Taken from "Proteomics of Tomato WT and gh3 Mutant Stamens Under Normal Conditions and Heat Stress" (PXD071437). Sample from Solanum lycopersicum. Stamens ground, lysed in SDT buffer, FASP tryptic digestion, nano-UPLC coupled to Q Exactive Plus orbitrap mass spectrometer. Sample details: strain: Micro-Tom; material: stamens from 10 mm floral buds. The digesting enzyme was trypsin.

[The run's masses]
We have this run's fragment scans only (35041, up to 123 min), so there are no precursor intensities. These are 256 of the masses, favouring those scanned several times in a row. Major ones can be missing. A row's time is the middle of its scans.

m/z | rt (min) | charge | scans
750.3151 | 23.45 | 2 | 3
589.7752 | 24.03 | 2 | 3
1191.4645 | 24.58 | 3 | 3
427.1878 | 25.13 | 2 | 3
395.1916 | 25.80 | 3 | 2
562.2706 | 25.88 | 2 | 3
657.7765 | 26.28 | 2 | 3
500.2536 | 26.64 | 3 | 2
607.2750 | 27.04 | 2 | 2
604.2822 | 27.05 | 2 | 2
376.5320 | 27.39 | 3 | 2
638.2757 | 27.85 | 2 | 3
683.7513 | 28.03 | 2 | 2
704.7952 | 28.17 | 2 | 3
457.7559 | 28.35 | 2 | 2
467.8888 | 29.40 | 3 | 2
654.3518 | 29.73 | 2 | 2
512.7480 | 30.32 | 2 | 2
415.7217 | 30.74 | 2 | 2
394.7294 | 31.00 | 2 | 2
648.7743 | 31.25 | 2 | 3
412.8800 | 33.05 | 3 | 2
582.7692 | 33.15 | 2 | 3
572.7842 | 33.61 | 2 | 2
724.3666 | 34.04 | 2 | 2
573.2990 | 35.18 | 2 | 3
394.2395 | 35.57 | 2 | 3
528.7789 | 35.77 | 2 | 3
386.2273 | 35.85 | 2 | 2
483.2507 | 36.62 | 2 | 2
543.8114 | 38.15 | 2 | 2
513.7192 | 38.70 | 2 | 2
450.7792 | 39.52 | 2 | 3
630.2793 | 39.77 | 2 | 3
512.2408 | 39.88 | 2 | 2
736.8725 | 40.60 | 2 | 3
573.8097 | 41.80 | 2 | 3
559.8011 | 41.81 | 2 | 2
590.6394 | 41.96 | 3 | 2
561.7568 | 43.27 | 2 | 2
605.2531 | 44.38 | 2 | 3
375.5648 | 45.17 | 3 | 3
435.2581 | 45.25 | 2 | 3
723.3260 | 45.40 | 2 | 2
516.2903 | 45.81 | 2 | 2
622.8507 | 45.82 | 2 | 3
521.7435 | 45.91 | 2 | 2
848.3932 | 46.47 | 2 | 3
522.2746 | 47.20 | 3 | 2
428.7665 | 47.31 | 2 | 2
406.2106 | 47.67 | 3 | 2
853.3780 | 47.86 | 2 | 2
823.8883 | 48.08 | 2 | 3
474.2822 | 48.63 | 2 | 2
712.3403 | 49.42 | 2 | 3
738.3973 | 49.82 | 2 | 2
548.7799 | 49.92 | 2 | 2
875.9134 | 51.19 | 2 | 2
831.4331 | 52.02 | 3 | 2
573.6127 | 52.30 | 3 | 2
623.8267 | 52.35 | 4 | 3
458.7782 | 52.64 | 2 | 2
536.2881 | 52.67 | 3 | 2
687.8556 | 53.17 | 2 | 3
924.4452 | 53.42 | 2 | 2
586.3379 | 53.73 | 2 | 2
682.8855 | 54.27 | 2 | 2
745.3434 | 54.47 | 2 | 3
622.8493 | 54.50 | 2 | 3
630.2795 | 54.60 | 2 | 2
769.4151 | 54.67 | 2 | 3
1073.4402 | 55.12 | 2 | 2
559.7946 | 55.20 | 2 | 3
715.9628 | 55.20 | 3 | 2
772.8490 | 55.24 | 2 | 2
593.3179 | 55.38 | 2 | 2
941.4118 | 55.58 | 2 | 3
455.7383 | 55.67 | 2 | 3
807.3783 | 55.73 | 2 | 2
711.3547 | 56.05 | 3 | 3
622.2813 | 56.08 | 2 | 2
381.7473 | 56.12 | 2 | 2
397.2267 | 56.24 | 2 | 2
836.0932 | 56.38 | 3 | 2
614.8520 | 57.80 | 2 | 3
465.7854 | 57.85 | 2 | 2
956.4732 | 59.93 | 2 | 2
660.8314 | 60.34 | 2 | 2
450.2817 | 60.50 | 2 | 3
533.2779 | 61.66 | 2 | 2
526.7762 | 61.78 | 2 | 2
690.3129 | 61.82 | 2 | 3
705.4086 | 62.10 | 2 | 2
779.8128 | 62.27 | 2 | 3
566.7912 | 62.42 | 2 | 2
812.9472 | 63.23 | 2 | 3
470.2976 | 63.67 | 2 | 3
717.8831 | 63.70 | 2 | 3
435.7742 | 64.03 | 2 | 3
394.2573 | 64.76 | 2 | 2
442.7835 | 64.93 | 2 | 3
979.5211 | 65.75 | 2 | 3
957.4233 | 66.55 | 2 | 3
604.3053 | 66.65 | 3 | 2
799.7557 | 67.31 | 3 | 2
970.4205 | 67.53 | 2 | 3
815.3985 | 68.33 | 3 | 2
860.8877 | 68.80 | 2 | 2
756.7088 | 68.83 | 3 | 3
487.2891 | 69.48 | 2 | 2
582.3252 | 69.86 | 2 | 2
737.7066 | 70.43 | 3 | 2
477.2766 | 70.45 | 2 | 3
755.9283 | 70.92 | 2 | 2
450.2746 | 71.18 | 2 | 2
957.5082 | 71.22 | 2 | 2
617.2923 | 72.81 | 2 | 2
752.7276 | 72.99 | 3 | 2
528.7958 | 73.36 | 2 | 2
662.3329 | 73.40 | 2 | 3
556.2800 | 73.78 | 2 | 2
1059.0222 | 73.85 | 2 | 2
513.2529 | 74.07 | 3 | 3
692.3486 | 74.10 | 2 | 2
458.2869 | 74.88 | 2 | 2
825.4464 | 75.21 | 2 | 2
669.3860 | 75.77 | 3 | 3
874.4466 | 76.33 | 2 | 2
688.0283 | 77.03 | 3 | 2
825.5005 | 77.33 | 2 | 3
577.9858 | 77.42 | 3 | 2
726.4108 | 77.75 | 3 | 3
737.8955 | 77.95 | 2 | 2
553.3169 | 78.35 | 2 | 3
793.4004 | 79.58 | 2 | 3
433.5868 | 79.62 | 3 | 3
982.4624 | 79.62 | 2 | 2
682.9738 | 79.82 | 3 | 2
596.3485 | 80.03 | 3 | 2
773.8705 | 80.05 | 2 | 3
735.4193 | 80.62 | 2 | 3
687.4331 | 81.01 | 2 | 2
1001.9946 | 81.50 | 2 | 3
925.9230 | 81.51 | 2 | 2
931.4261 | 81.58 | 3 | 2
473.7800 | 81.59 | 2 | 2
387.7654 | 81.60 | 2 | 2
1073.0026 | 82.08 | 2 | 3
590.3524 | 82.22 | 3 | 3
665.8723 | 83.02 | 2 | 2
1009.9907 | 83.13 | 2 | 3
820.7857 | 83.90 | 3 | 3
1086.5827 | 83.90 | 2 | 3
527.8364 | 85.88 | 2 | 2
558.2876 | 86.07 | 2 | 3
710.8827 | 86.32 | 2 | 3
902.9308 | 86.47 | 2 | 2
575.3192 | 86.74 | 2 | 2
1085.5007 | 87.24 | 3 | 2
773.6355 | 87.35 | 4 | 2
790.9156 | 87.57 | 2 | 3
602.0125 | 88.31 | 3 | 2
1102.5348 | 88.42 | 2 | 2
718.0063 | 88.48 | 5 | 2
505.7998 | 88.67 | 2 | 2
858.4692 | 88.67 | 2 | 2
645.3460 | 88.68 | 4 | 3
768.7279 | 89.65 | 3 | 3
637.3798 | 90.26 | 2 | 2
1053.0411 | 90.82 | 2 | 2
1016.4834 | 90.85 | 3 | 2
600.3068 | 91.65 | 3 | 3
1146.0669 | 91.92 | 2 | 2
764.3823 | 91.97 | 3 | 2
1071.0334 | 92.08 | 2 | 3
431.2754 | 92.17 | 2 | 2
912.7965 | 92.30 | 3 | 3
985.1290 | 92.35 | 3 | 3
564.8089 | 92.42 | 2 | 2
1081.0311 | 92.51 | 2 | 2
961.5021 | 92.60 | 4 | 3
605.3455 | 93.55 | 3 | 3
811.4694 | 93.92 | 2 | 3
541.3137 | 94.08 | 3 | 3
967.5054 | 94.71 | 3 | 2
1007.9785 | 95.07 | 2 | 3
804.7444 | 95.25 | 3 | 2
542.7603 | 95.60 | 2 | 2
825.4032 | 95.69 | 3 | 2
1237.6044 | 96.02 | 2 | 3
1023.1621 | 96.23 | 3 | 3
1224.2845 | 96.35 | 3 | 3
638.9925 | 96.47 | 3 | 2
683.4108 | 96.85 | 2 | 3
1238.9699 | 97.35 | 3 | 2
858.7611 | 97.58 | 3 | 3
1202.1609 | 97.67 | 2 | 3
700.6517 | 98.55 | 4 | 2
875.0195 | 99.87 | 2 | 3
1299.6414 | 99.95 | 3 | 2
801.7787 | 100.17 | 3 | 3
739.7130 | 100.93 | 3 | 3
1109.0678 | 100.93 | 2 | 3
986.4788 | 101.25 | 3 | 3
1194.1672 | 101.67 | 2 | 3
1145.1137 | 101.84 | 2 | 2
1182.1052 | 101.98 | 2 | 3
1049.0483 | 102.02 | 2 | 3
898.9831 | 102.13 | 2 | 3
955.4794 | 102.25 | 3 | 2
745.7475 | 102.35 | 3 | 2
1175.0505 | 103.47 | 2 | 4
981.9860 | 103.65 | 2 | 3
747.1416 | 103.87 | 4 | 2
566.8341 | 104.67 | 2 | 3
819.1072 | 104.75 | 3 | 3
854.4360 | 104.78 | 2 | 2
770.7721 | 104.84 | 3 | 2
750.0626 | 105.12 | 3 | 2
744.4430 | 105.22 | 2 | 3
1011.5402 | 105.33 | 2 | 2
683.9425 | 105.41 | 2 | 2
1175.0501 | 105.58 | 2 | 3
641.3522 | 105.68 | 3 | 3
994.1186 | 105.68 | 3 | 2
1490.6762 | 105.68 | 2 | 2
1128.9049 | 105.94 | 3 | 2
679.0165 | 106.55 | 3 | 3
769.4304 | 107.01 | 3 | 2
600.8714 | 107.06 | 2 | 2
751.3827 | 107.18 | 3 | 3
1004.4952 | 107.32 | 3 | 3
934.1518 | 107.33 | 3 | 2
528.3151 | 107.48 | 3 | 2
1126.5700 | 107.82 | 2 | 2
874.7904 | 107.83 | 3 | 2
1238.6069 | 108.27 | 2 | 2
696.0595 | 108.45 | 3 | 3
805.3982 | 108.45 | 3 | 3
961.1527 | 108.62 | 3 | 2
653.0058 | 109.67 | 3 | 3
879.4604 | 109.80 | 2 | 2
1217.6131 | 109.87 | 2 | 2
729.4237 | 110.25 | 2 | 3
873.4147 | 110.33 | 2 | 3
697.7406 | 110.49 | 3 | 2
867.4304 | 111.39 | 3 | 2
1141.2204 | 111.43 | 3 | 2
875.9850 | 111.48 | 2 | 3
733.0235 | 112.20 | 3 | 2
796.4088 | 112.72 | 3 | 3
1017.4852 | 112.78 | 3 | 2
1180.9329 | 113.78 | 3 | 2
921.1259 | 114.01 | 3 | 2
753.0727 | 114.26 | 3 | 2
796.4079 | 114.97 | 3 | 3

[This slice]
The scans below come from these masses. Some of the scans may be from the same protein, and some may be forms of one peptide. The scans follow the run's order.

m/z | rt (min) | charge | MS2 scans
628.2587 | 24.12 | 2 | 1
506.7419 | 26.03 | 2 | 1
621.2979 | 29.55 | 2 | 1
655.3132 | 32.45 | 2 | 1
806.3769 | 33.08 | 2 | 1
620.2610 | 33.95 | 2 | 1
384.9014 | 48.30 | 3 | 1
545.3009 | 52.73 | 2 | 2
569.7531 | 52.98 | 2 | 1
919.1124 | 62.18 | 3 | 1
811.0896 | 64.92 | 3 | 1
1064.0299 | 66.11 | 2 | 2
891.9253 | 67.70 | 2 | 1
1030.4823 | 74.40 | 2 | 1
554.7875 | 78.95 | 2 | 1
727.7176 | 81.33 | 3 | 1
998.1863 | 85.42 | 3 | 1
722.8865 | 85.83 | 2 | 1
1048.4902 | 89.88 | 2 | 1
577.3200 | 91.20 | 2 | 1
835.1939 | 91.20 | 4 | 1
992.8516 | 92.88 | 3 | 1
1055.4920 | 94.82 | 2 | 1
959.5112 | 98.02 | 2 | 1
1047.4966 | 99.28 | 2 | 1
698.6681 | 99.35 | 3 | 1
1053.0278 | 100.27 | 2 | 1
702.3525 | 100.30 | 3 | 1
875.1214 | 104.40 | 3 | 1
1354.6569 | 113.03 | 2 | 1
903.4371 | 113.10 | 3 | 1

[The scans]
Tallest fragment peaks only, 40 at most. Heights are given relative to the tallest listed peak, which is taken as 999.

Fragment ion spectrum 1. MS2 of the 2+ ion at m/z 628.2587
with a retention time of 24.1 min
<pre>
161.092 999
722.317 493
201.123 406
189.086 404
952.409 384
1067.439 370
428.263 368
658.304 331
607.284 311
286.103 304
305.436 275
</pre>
Identified fragments:
607.284,y5
722.317,y6
952.409,y8
1067.439,y9
189.086,b2
428.263,y4-CH4SO
286.103,b3-H2O
161.092,a2
Peptide: TSDTEDDGIM[Oxidation]R
Certainty: probable, 90%
Next best: n/a

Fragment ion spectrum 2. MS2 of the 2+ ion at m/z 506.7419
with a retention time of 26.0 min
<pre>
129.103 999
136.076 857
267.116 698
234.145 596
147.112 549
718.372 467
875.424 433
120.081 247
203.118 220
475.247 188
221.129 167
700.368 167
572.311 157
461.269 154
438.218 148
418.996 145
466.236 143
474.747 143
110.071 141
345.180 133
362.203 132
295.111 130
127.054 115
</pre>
Identified fragments:
147.112,y1
234.145,y2
362.203,y3
461.269,y4
718.372,y6
295.111,b2
129.103,y1-H2O
345.180,y3-NH3
700.368,y6-H2O
267.116,a2
120.081,Imm-F
Peptide: M[Oxidation]FEQVQSK
Certainty: secure, 99%
Next best: n/a

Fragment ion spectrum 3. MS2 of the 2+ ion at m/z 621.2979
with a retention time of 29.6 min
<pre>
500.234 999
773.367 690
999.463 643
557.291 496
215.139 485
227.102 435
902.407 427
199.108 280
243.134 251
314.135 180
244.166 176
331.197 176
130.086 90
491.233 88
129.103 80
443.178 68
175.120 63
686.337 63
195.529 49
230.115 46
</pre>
Identified fragments:
244.166,y2
331.197,y3
557.291,y5
686.337,y6
773.367,y7
902.407,y8
999.463,y9
500.234,y9++
243.134,b2
129.103,y1-H2O
130.086,y1-NH3
491.233,y9-H2O++
215.139,a2
199.108,int(EP-CO)
227.102,int(EP)
314.135,int(PES)
443.178,int(EPES)
Peptide: LEPESEPESPK
Certainty: secure, 99%
Next best: n/a

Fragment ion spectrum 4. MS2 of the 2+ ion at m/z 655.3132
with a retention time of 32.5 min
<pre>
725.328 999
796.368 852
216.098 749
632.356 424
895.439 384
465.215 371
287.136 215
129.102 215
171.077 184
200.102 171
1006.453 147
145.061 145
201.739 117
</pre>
Identified fragments:
465.215,y4
725.328,y6
796.368,y7
895.439,y8
145.061,b2
216.098,b3
287.136,b4
129.102,y1-H2O
200.102,int(AQ)
Peptide: SGAAQVAPYC[Carbamidomethyl]ASK
Certainty: secure, 99%
Next best: n/a

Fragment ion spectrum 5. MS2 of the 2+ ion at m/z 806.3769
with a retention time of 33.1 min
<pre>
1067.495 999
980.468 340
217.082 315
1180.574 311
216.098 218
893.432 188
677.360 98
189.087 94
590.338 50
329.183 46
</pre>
Identified fragments:
677.360,y7
893.432,y9
980.468,y10
1067.495,y11
1180.574,y12
217.082,b2
189.087,a2
216.098,int(SQ)
329.183,int(SQL)
Peptide: SESQLSSSESSGTIGR
Certainty: probable, 90%
Next best: n/a

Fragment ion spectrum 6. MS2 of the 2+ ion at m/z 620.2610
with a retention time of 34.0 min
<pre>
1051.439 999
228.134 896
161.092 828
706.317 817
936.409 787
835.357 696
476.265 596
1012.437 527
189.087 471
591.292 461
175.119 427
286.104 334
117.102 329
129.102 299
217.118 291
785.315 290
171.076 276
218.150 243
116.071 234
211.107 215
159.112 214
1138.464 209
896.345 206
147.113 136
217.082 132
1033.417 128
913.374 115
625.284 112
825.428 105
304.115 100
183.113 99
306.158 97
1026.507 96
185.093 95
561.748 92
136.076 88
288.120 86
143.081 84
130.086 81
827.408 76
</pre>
Against scan 1, the neutral mass is about 16.00 Da lighter. Shared peaks include that scan's b2. Shifted by that mass: that scan's y5 to 591.292, y6 to 706.317, y8 to 936.409, y9 to 1051.439.
Identified fragments:
175.119,y1
306.158,y2
476.265,y4
591.292,y5
706.317,y6
835.357,y7
936.409,y8
1051.439,y9
1138.464,y10
189.087,b2
304.115,b3
1033.417,y9-H2O
171.076,b2-H2O
286.104,b3-H2O
161.092,a2
217.082,int(DT)
Peptide: TSDTEDDGIMR
Certainty: secure, 99%
Next best: n/a
Likely also present: VQVQC[Carbamidomethyl]YEDAK/2 at m/z 620.29, with y1 147.113, y2 218.150, b2 228.134, y5 625.284, y6 785.315, y7 913.374, y8 1012.437

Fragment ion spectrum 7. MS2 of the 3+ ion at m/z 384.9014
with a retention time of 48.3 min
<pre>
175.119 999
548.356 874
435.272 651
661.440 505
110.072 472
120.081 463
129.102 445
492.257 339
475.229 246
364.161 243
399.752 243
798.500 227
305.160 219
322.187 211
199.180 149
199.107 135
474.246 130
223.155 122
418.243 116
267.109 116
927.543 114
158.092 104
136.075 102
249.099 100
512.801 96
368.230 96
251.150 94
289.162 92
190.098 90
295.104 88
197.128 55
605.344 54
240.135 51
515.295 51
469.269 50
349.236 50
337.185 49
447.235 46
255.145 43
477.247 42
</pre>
Identified fragments:
175.119,y1
322.187,y2
435.272,y3
548.356,y4
661.440,y5
798.500,y6
399.752,y6++
927.543,y7
512.801,y8++
492.257,b4
605.344,b5
158.092,y1-NH3
305.160,y2-NH3
418.243,y3-NH3
337.185,b3-H2O
474.246,b4-H2O
475.229,b4-NH3
223.155,int(HI-CO)
249.099,int(EH-H2O)
251.150,int(HI)
267.109,int(EH)
364.161,int(PEH)
477.247,int(PEHI)
110.072,Imm-H
120.081,Imm-F
Peptide: KPEHIIIFR
Certainty: secure, 99%
Next best: n/a

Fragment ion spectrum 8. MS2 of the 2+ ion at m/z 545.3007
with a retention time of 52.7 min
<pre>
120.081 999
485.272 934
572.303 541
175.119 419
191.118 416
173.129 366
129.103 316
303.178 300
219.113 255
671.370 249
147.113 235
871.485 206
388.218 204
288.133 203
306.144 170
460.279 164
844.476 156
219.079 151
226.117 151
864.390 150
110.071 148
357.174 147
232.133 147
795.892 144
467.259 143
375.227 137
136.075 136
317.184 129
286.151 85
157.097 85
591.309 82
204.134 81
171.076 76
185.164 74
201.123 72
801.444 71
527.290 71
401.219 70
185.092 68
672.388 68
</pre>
Identified fragments:
147.113,y1
204.134,y2
388.218,y4
485.272,y5
572.303,y6
671.370,y7
871.485,y9
219.113,b2
306.144,b3
129.103,y1-H2O
467.259,y5-H2O
288.133,b3-H2O
401.219,b4-H2O
191.118,a2
157.097,int(SP-CO)
173.129,int(SL-CO)
185.092,int(SP)
201.123,int(SL)
120.081,Imm-F
Peptide: FASLVSPPSGK
Certainty: secure, 99%
Next best: n/a

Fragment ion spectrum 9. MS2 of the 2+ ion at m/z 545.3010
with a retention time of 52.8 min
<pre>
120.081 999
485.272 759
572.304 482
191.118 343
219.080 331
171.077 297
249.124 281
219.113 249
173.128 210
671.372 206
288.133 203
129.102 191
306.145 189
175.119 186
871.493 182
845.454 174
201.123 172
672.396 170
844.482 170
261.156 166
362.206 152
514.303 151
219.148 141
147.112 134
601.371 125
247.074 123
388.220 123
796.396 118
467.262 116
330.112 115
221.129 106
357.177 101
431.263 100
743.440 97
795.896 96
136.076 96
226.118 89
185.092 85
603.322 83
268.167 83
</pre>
Same precursor as scan 8 and at about the same time. Recurring here: scan 8's b2, b3, y1, y4, y5, y6, y7 and y9.
Identified fragments:
147.112,y1
388.220,y4
485.272,y5
572.304,y6
671.372,y7
871.493,y9
219.113,b2
306.145,b3
129.102,y1-H2O
467.262,y5-H2O
288.133,b3-H2O
191.118,a2
173.128,int(SL-CO)
185.092,int(SP)
201.123,int(SL)
120.081,Imm-F
Peptide: FASLVSPPSGK
Certainty: secure, 99%
Next best: n/a

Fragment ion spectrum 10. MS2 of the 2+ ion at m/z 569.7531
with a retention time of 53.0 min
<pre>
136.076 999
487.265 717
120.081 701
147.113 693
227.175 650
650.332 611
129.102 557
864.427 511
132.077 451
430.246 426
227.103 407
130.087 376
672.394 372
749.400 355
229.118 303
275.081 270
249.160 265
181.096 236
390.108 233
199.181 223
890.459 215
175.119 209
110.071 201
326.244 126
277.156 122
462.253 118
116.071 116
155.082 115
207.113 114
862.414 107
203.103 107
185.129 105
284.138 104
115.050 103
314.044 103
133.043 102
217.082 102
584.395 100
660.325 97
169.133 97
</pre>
Identified fragments:
147.113,y1
430.246,y3
487.265,y4
650.332,y5
749.400,y6
864.427,y7
275.081,b2
390.108,b3
129.102,y1-H2O
130.087,y1-NH3
155.082,int(GP)
284.138,int(PW)
133.043,Imm-C(cam)
136.076,Imm-Y
Peptide: NC[Carbamidomethyl]DVYGPWK
Certainty: secure, 99%
Next best: n/a

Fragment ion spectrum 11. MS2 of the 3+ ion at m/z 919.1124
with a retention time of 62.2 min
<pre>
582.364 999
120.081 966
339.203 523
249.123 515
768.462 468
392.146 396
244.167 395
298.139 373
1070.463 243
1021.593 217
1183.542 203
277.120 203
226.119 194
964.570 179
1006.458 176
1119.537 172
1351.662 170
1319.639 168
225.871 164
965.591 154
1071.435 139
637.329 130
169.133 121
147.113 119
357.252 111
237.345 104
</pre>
Identified fragments:
147.113,y1
244.167,y2
357.252,y3
582.364,y5
768.462,y7
964.570,y9
1021.593,y10
277.120,b2
392.146,b3
249.123,a2
226.119,int(PQ)
339.203,int(PQL)
120.081,Imm-F
Peptide: FEDASETSSSHNGVTNAGPVSVPQLPK
Certainty: probable, 90%
Next best: n/a

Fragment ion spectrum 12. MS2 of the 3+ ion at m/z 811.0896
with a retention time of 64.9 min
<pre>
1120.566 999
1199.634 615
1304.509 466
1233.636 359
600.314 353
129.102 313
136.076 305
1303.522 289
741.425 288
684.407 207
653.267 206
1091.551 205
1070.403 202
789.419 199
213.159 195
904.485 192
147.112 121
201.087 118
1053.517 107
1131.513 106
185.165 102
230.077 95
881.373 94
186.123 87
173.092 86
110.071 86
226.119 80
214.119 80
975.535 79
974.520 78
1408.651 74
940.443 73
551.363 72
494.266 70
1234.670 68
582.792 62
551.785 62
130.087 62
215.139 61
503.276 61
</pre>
Identified fragments: none made
Peptide: no reliable match

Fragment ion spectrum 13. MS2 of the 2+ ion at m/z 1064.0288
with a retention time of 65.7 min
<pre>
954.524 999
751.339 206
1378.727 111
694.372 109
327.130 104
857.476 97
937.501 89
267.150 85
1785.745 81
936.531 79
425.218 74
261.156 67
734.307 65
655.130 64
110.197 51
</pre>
Identified fragments:
261.156,y2
857.476,y8
954.524,y9
1378.727,y13
936.531,y9-H2O
937.501,y9-NH3
267.150,a2
327.130,int(PND)
425.218,int(PNNV)
Peptide: FFQPNDPNNVPPGTIIDNK
Certainty: uncertain, 60%
Next best: n/a

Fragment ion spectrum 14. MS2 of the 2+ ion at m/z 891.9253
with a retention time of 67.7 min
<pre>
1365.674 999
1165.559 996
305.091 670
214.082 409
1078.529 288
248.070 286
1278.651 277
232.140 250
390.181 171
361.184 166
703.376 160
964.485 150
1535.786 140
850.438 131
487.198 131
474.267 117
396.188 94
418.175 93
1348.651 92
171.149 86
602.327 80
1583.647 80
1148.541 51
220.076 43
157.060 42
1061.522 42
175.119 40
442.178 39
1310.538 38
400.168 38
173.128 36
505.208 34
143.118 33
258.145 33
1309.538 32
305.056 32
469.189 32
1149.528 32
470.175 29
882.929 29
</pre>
Identified fragments:
175.119,y1
232.140,y2
361.184,y3
474.267,y4
602.327,y5
703.376,y6
850.438,y7
964.485,y8
1078.529,y9
1165.559,y10
1278.651,y11
1365.674,y12
1535.786,y14
248.070,b2
305.091,b3
418.175,b4
505.208,b5
1148.541,y10-NH3
1348.651,y12-NH3
400.168,b4-H2O
487.198,b5-H2O
220.076,a2
390.181,a4
882.929,precursor-H2O++
258.145,int(GIS)
Peptide: SC[Carbamidomethyl]GISISNNFTQIEGR
Certainty: secure, 99%
Next best: n/a

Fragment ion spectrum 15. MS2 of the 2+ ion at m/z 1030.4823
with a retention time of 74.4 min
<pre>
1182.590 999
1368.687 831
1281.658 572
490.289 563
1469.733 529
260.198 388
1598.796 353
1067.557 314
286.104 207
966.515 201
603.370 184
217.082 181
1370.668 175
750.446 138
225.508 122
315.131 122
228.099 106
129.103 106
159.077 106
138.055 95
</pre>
Identified fragments:
260.198,y2
490.289,y4
603.370,y5
750.446,y6
966.515,y8
1067.557,y9
1182.590,y10
1281.658,y11
1368.687,y12
1469.733,y13
1598.796,y14
159.077,b2
129.103,y1-H2O
228.099,b3-H2O
315.131,b4-H2O
217.082,int(SE)
Peptide: ASSSEETSVDTSEFITELK
Certainty: secure, 99%
Next best: n/a

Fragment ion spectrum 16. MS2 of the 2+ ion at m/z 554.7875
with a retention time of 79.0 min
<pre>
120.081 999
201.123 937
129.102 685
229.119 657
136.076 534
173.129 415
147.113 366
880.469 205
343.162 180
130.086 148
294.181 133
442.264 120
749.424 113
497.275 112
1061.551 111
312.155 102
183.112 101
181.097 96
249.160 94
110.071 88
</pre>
Identified fragments:
147.113,y1
294.181,y2
749.424,y6
880.469,y7
229.119,b2
129.102,y1-H2O
130.086,y1-NH3
201.123,a2
343.162,int(IDN)
120.081,Imm-F
Peptide: VEMIDNIFK
Certainty: uncertain, 50%
Next best: VEMIDNLFK (uncertain, 50%)
The sequence fits with Ile and with Leu.

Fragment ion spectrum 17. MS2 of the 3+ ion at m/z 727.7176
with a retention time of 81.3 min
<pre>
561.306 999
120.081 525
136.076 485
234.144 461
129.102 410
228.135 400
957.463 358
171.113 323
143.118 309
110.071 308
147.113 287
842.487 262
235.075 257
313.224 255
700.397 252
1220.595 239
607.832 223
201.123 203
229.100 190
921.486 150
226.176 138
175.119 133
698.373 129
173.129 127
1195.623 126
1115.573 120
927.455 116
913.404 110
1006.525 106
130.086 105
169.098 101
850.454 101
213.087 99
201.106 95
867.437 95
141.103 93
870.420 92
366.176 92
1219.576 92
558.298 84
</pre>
Identified fragments:
147.113,y1
234.144,y2
561.306,y5
842.487,y8
1195.623,y11
698.373,y13++
171.113,b2
228.135,b3
1115.573,b11
129.102,y1-H2O
130.086,y1-NH3
850.454,b17-H2O++
143.118,a2
141.103,int(PA-CO)
169.098,int(PA)
173.129,int(TV-CO)
201.106,int(PM-CO)
201.123,int(TV)
229.100,int(PM)
366.176,int(VEH)
110.071,Imm-H
Peptide: LGGLNSMLTVEHSPAIPMVSK
Certainty: probable, 90%
Next best: n/a

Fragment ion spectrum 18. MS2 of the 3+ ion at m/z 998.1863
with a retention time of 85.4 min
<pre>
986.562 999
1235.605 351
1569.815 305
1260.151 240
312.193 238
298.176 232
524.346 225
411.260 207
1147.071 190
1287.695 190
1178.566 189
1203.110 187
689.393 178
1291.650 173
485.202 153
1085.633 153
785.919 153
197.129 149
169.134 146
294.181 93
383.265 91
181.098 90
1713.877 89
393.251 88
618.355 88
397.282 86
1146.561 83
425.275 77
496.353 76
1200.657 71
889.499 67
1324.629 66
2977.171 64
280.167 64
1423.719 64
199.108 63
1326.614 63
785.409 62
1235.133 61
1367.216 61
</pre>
Identified fragments:
618.355,y6
689.393,y7
889.499,y9
986.562,y10
1085.633,y11
1200.657,y12
1287.695,y13
1569.815,y16
785.409,y16++
1713.877,y18
1178.566,y24++
1291.650,y26++
197.129,b2
298.176,b3
411.260,b4
524.346,b5
1423.719,b14
1146.561,y24-CH4SO++
280.167,b3-H2O
393.251,b4-H2O
169.134,a2
383.265,a4
181.098,int(PT-H2O)
199.108,int(PT)
294.181,int(PTI-H2O)
312.193,int(PTI)
397.282,int(IILG)
425.275,int(PTII)
485.202,int(PGQSD)
1147.071,y24-CH4SO++ 13C
Peptide: VPTIILGM[Oxidation]DVSHGSPGQSDVPSIAAVVSSR
Certainty: probable, 90%
Next best: n/a

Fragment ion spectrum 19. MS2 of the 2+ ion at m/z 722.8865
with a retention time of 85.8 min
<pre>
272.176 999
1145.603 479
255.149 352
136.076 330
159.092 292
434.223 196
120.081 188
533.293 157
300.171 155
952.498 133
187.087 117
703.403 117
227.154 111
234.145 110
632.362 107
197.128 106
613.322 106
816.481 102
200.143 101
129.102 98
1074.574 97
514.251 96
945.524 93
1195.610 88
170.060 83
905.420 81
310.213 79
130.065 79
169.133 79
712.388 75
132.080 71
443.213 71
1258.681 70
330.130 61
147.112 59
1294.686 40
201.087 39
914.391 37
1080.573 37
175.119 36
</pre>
Identified fragments:
147.112,y1
234.145,y2
434.223,y4
533.293,y5
632.362,y6
703.403,y7
816.481,y8
945.524,y9
1074.574,y10
1145.603,y11
1258.681,y12
300.171,b2
129.102,y1-H2O
272.176,a2
201.087,int(AE)
330.130,int(AEE)
443.213,int(IAEE)
159.092,Imm-W
Peptide: WIAEELAVVAESK
Certainty: secure, 99%
Next best: n/a

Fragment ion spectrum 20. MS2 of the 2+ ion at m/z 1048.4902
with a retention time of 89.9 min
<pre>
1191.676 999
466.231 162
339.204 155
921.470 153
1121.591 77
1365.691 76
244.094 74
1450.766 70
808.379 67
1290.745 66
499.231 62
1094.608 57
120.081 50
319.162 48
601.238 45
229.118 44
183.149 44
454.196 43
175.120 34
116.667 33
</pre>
Identified fragments:
319.162,y3
466.231,y4
808.379,y7
921.470,y8
1121.591,y10
229.118,b2
454.196,b5-H2O
244.094,int(AGD)
120.081,Imm-F
Peptide: EVAGDM[Oxidation]LNETVLDQVFGDK
Certainty: probable, 90%
Next best: n/a

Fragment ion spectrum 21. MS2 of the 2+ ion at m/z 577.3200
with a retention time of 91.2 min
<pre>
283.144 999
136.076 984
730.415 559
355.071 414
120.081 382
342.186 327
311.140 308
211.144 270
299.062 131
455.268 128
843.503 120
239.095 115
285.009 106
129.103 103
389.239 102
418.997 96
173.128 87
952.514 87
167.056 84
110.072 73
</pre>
Identified fragments:
389.239,y3
730.415,y6
843.503,y7
311.140,b2
129.103,y1-H2O
283.144,a2
211.144,int(IP)
342.186,int(PLM)
455.268,int(IPLM)
120.081,Imm-F
136.076,Imm-Y
Peptide: YFIPLMLEK
Certainty: favoured, 70%
Next best: n/a

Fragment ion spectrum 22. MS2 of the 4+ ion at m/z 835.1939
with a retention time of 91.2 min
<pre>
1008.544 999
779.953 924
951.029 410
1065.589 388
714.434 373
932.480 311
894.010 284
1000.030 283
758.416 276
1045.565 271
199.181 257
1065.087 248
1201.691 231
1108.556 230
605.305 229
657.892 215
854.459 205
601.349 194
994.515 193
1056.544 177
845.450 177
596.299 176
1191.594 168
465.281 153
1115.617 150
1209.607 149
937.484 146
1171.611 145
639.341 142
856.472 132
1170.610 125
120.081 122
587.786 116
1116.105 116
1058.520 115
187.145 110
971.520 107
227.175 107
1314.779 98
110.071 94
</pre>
Identified fragments: none made
Peptide: not identified

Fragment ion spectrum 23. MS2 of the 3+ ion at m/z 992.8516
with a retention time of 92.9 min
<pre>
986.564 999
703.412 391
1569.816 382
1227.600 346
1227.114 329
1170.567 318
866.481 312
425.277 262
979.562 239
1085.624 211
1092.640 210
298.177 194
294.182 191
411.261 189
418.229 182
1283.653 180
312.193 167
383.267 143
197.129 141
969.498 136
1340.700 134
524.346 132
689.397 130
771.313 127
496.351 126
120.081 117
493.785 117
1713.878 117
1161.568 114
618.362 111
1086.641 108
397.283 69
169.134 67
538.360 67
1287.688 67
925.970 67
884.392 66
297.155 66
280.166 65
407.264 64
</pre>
Relative to scan 18, this peptide measures about 16.00 Da lighter. Shared peaks include scan 18's b5, y6, y7, y10, y11, y13, y16 and y18. Shifted by that mass, divided by the ion's charge: scan 18's y24++ to 1170.567, y26++ to 1283.653.
Identified fragments:
618.362,y6
689.397,y7
986.564,y10
493.785,y10++
1085.624,y11
1287.688,y13
1569.816,y16
1713.878,y18
925.970,y19++
969.498,y20++
1170.567,y24++
1227.114,y25++
1283.653,y26++
197.129,b2
298.177,b3
411.261,b4
524.346,b5
1161.568,y24-H2O++
280.166,b3-H2O
169.134,a2
383.267,a4
496.351,a5
294.182,int(PTI-H2O)
312.193,int(PTI)
397.283,int(IILG)
425.277,int(PTII)
538.360,int(PTIIL)
Peptide: VPTIILGMDVSHGSPGQSDVPSIAAVVSSR
Certainty: probable, 90%
Next best: n/a

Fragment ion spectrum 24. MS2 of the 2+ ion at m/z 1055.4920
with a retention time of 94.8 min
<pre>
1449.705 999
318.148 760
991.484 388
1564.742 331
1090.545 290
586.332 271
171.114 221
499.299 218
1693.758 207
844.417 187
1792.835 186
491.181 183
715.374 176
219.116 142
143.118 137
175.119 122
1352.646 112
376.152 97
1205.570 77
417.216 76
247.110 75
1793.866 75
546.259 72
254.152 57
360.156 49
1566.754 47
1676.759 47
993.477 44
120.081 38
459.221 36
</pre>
Identified fragments:
175.119,y1
499.299,y4
586.332,y5
715.374,y6
844.417,y7
991.484,y8
1090.545,y9
1205.570,y10
1352.646,y11
1449.705,y12
1564.742,y13
1693.758,y14
1792.835,y15
171.114,b2
318.148,b3
417.216,b4
546.259,b5
1676.759,y14-NH3
254.152,b3-CH4SO
143.118,a2
219.116,int(M[Oxidation]V-CO)
247.110,int(M[Oxidation]V)
360.156,int(DPF)
376.152,int(M[Oxidation]VE)
459.221,int(PFDV)
491.181,int(M[Oxidation]VED)
120.081,Imm-F
Peptide: GIM[Oxidation]VEDPFDVFEESPQVR
Certainty: secure, 99%
Next best: n/a

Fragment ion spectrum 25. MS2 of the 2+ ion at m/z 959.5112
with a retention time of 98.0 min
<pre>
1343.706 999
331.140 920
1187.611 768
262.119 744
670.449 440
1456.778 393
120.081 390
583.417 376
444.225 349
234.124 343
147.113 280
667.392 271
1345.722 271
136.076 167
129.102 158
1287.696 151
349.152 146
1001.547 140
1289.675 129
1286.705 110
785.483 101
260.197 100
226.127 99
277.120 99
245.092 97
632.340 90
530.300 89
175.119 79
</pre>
Identified fragments:
147.113,y1
260.197,y2
583.417,y5
670.449,y6
785.483,y7
1001.547,y9
1187.611,y11
1343.706,y13
1456.778,y14
262.119,b2
349.152,b3
632.340,b6
129.102,y1-H2O
245.092,b2-NH3
331.140,b3-H2O
444.225,b4-H2O
234.124,a2
120.081,Imm-F
Peptide: NFSLLGVGETDDSPLLLK
Certainty: secure, 99%
Next best: n/a

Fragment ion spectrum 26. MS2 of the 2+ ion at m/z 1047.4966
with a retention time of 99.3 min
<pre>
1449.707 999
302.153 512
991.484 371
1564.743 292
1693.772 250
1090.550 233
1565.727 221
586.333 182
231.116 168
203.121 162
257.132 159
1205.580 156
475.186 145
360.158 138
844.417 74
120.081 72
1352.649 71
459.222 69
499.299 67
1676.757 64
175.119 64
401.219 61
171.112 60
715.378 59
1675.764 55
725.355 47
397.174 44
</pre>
Relative to scan 24, this peptide measures about 15.99 Da lighter. The peaks in common include that scan's y7, y8, y9, y10, y11, y12, y13 and y14. Moved by the same mass: that scan's b3 to 302.153, b4 to 401.219.
Identified fragments:
175.119,y1
499.299,y4
586.333,y5
715.378,y6
844.417,y7
991.484,y8
1090.550,y9
1205.580,y10
1352.649,y11
1449.707,y12
725.355,y12++
1564.743,y13
1693.772,y14
171.112,b2
302.153,b3
401.219,b4
1675.764,y14-H2O
1676.757,y14-NH3
203.121,int(MV-CO)
231.116,int(MV)
360.158,int(MVE)
459.222,int(PFDV)
475.186,int(MVED)
120.081,Imm-F
Peptide: GIMVEDPFDVFEESPQVR
Certainty: secure, 99%
Next best: n/a

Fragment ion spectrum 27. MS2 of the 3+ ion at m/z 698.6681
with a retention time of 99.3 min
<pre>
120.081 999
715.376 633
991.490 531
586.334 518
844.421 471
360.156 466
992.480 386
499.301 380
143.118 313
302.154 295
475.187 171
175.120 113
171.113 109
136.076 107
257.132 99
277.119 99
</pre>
The same neutral mass as scan 26, at another charge and at about the same time. Shared peaks include that scan's b2, b3, y1, y4, y5, y6, y7 and y8.
Identified fragments:
175.120,y1
499.301,y4
586.334,y5
715.376,y6
844.421,y7
991.490,y8
171.113,b2
302.154,b3
143.118,a2
277.119,int(FE)
360.156,int(DPF)
475.187,int(MVED)
120.081,Imm-F
Peptide: GIMVEDPFDVFEESPQVR
Certainty: probable, 90%
Next best: n/a

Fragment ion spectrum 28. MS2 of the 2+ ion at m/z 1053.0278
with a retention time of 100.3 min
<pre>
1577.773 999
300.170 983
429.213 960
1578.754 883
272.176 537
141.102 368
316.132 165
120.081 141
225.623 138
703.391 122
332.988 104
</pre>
Identified fragments:
703.391,y6
1577.773,y14
300.170,b2
429.213,b3
272.176,a2
316.132,int(WE)
120.081,Imm-F
Peptide: LWEVPAEEFDSVIDTNLK
Certainty: uncertain, 60%
Next best: n/a

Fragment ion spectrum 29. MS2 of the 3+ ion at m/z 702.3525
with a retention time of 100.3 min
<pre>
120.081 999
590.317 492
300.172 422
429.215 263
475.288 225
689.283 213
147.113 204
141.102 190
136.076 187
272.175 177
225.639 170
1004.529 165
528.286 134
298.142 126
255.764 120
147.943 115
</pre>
Identified fragments:
147.113,y1
475.288,y4
590.317,y5
1004.529,y9
300.172,b2
429.215,b3
528.286,b4
272.175,a2
298.142,int(PAE)
689.283,int(PAEEFD)
120.081,Imm-F
Peptide: LWEVPAEEFDSVIDTNLK
Certainty: probable, 90%
Next best: n/a

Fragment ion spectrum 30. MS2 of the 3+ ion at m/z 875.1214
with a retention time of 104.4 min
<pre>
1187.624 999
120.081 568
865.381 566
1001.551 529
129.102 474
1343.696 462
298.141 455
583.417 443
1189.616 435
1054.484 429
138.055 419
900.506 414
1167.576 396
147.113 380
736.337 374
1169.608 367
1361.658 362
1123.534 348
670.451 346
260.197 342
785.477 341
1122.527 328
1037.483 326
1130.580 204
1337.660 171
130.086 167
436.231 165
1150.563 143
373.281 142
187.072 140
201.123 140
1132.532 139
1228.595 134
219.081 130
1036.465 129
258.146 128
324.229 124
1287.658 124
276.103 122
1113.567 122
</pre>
Compared with scan 25, the neutral mass is about 705.33 Da heavier. The peaks in common include that scan's y1, y2, y5, y6, y7, y9, y11 and y13. Shifted by that mass: scan 25's b3 to 1054.484 (b9 here), b6 to 1337.660 (b12 here).
Identified fragments:
147.113,y1
260.197,y2
373.281,y3
583.417,y5
670.451,y6
785.477,y7
900.506,y8
1001.551,y9
1187.624,y11
1343.696,y13
1054.484,b9
1167.576,b10
1337.660,b12
129.102,y1-H2O
130.086,y1-NH3
1113.567,y10-NH3
1169.608,y11-H2O
298.141,b3-H2O
1036.465,b9-H2O
187.072,int(GE)
201.123,int(SI)
324.229,int(PLL)
120.081,Imm-F
Peptide: DSIFDKNFSLLGVGETDDSPLLLK
Certainty: secure, 99%
Next best: n/a

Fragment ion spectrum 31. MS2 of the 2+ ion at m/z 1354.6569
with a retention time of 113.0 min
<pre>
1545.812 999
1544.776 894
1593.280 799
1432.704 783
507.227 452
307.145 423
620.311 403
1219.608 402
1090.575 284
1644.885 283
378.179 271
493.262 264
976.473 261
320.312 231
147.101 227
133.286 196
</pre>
Identified fragments:
307.145,y2
378.179,y3
507.227,y4
620.311,y5
976.473,y8
1544.776,y13
Peptide: DGVSESQFSQVLNVELDQIIEAC[Carbamidomethyl]K
Certainty: probable, 90%
Next best: n/a

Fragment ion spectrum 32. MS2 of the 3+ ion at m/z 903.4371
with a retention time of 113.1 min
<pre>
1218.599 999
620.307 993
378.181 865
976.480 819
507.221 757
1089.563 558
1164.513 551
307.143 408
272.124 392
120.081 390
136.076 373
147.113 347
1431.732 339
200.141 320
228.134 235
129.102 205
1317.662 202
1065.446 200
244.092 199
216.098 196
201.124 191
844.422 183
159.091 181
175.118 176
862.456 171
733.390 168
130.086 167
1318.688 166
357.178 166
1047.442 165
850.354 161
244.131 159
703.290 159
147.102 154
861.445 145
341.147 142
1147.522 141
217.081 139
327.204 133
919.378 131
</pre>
The same neutral mass as scan 31, at another charge and at about the same time. Shared peaks include scan 31's y2, y3, y4, y5 and y8.
Identified fragments:
147.113,y1
307.143,y2
378.181,y3
507.221,y4
620.307,y5
733.390,y6
861.445,y7
976.480,y8
1089.563,y9
1218.599,y10
1317.662,y11
1431.732,y12
272.124,b3
703.290,b7
850.354,b8
1065.446,b10
1164.513,b11
129.102,y1-H2O
130.086,y1-NH3
844.422,y7-NH3
341.147,b4-H2O
919.378,b9-H2O
1047.442,b10-H2O
244.131,a3
200.141,int(QV-CO)
216.098,int(SQ)
217.081,int(SE)
228.134,int(QV)
244.092,int(DQ)
327.204,int(VLN)
357.178,int(LDQ)
120.081,Imm-F
Peptide: DGVSESQFSQVLNVELDQIIEAC[Carbamidomethyl]K
Certainty: secure, 99%
Next best: n/a

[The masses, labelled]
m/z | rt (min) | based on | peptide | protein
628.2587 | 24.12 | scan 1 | TSDTEDDGIM[Oxidation]R | AGO4A
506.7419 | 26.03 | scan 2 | M[Oxidation]FEQVQSK | AGO4A
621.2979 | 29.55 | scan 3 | LEPESEPESPK | DUF1682 domain-containing protein (A0A3Q7EPY9)
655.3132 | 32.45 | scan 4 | SGAAQVAPYC[Carbamidomethyl]ASK | NADPH-dependent pterin aldehyde reductase (A0A3Q7EPZ7)
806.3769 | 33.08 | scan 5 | SESQLSSSESSGTIGR | Exocyst complex component Sec10 (A0A3Q7JMN0)
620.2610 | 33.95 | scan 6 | TSDTEDDGIMR | AGO4A
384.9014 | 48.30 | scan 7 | KPEHIIIFR | AGO4A
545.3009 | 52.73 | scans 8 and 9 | FASLVSPPSGK | DUF1682 domain-containing protein (A0A3Q7EPY9)
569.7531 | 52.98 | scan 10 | NC[Carbamidomethyl]DVYGPWK | AGO4A
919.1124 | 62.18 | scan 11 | FEDASETSSSHNGVTNAGPVSVPQLPK | AGO4A
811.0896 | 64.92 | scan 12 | unlabelled | -
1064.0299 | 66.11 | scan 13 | FFQPNDPNNVPPGTIIDNK (uncertain) | AGO4A, if the peptide is right
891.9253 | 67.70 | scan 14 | SC[Carbamidomethyl]GISISNNFTQIEGR | AGO4A
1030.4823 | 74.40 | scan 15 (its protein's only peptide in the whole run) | ASSSEETSVDTSEFITELK | Cyanobacterial aminoacyl-tRNA synthetase CAAD domain-containing protein (A0A3Q7J7K2) (rests on one peptide)
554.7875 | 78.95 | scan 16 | VEMIDNIFK (I or L uncertain) | AGO4A
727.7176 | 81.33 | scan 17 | LGGLNSMLTVEHSPAIPMVSK | AGO4A
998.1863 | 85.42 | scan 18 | VPTIILGM[Oxidation]DVSHGSPGQSDVPSIAAVVSSR | AGO4A
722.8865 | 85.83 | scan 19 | WIAEELAVVAESK | DUF1682 domain-containing protein (A0A3Q7EPY9)
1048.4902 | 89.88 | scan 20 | EVAGDM[Oxidation]LNETVLDQVFGDK | DUF1682 domain-containing protein (A0A3Q7EPY9)
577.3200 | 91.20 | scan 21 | YFIPLMLEK (uncertain) | NADPH-dependent pterin aldehyde reductase (A0A3Q7EPZ7), if the peptide is right
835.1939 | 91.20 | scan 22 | unlabelled | -
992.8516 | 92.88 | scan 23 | VPTIILGMDVSHGSPGQSDVPSIAAVVSSR | AGO4A
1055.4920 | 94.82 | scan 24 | GIM[Oxidation]VEDPFDVFEESPQVR | AGO4A
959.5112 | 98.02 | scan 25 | NFSLLGVGETDDSPLLLK | DUF1682 domain-containing protein (A0A3Q7EPY9)
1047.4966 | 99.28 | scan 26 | GIMVEDPFDVFEESPQVR | AGO4A
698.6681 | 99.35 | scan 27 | GIMVEDPFDVFEESPQVR | AGO4A
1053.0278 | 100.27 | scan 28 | LWEVPAEEFDSVIDTNLK (uncertain) | NADPH-dependent pterin aldehyde reductase (A0A3Q7EPZ7), if the peptide is right
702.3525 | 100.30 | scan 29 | LWEVPAEEFDSVIDTNLK | NADPH-dependent pterin aldehyde reductase (A0A3Q7EPZ7)
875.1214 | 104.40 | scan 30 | DSIFDKNFSLLGVGETDDSPLLLK | DUF1682 domain-containing protein (A0A3Q7EPY9)
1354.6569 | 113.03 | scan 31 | DGVSESQFSQVLNVELDQIIEAC[Carbamidomethyl]K | AGO4A
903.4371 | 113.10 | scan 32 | DGVSESQFSQVLNVELDQIIEAC[Carbamidomethyl]K | AGO4A

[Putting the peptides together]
- Scans 1, 2, 6, 7, 10, 11, 14, 16, 17, 18, 23, 24, 26, 27, 31 and 32: 11 peptides of AGO4A (AGO4A, K4AT92). These scans cover residues 442-457, 520-537, 548-555, 572-580, 615-665, 684-692, 694-704, 718-750 and 871-897 of its 909 residues. Scan 13 may belong here too.
- Scans 3, 8, 9, 19, 20, 25 and 30: 6 peptides of DUF1682 domain-containing protein (LOC101245000, A0A3Q7EPY9). These scans cover residues 158-168, 212-235, 318-328 and 330-361 of its 500 residues.
- Scans 4 and 29: 2 peptides of NADPH-dependent pterin aldehyde reductase (LOC101257901, A0A3Q7EPZ7). These scans cover residues 181-198 and 229-241 of its 313 residues. Scans 21 and 28 may belong here too.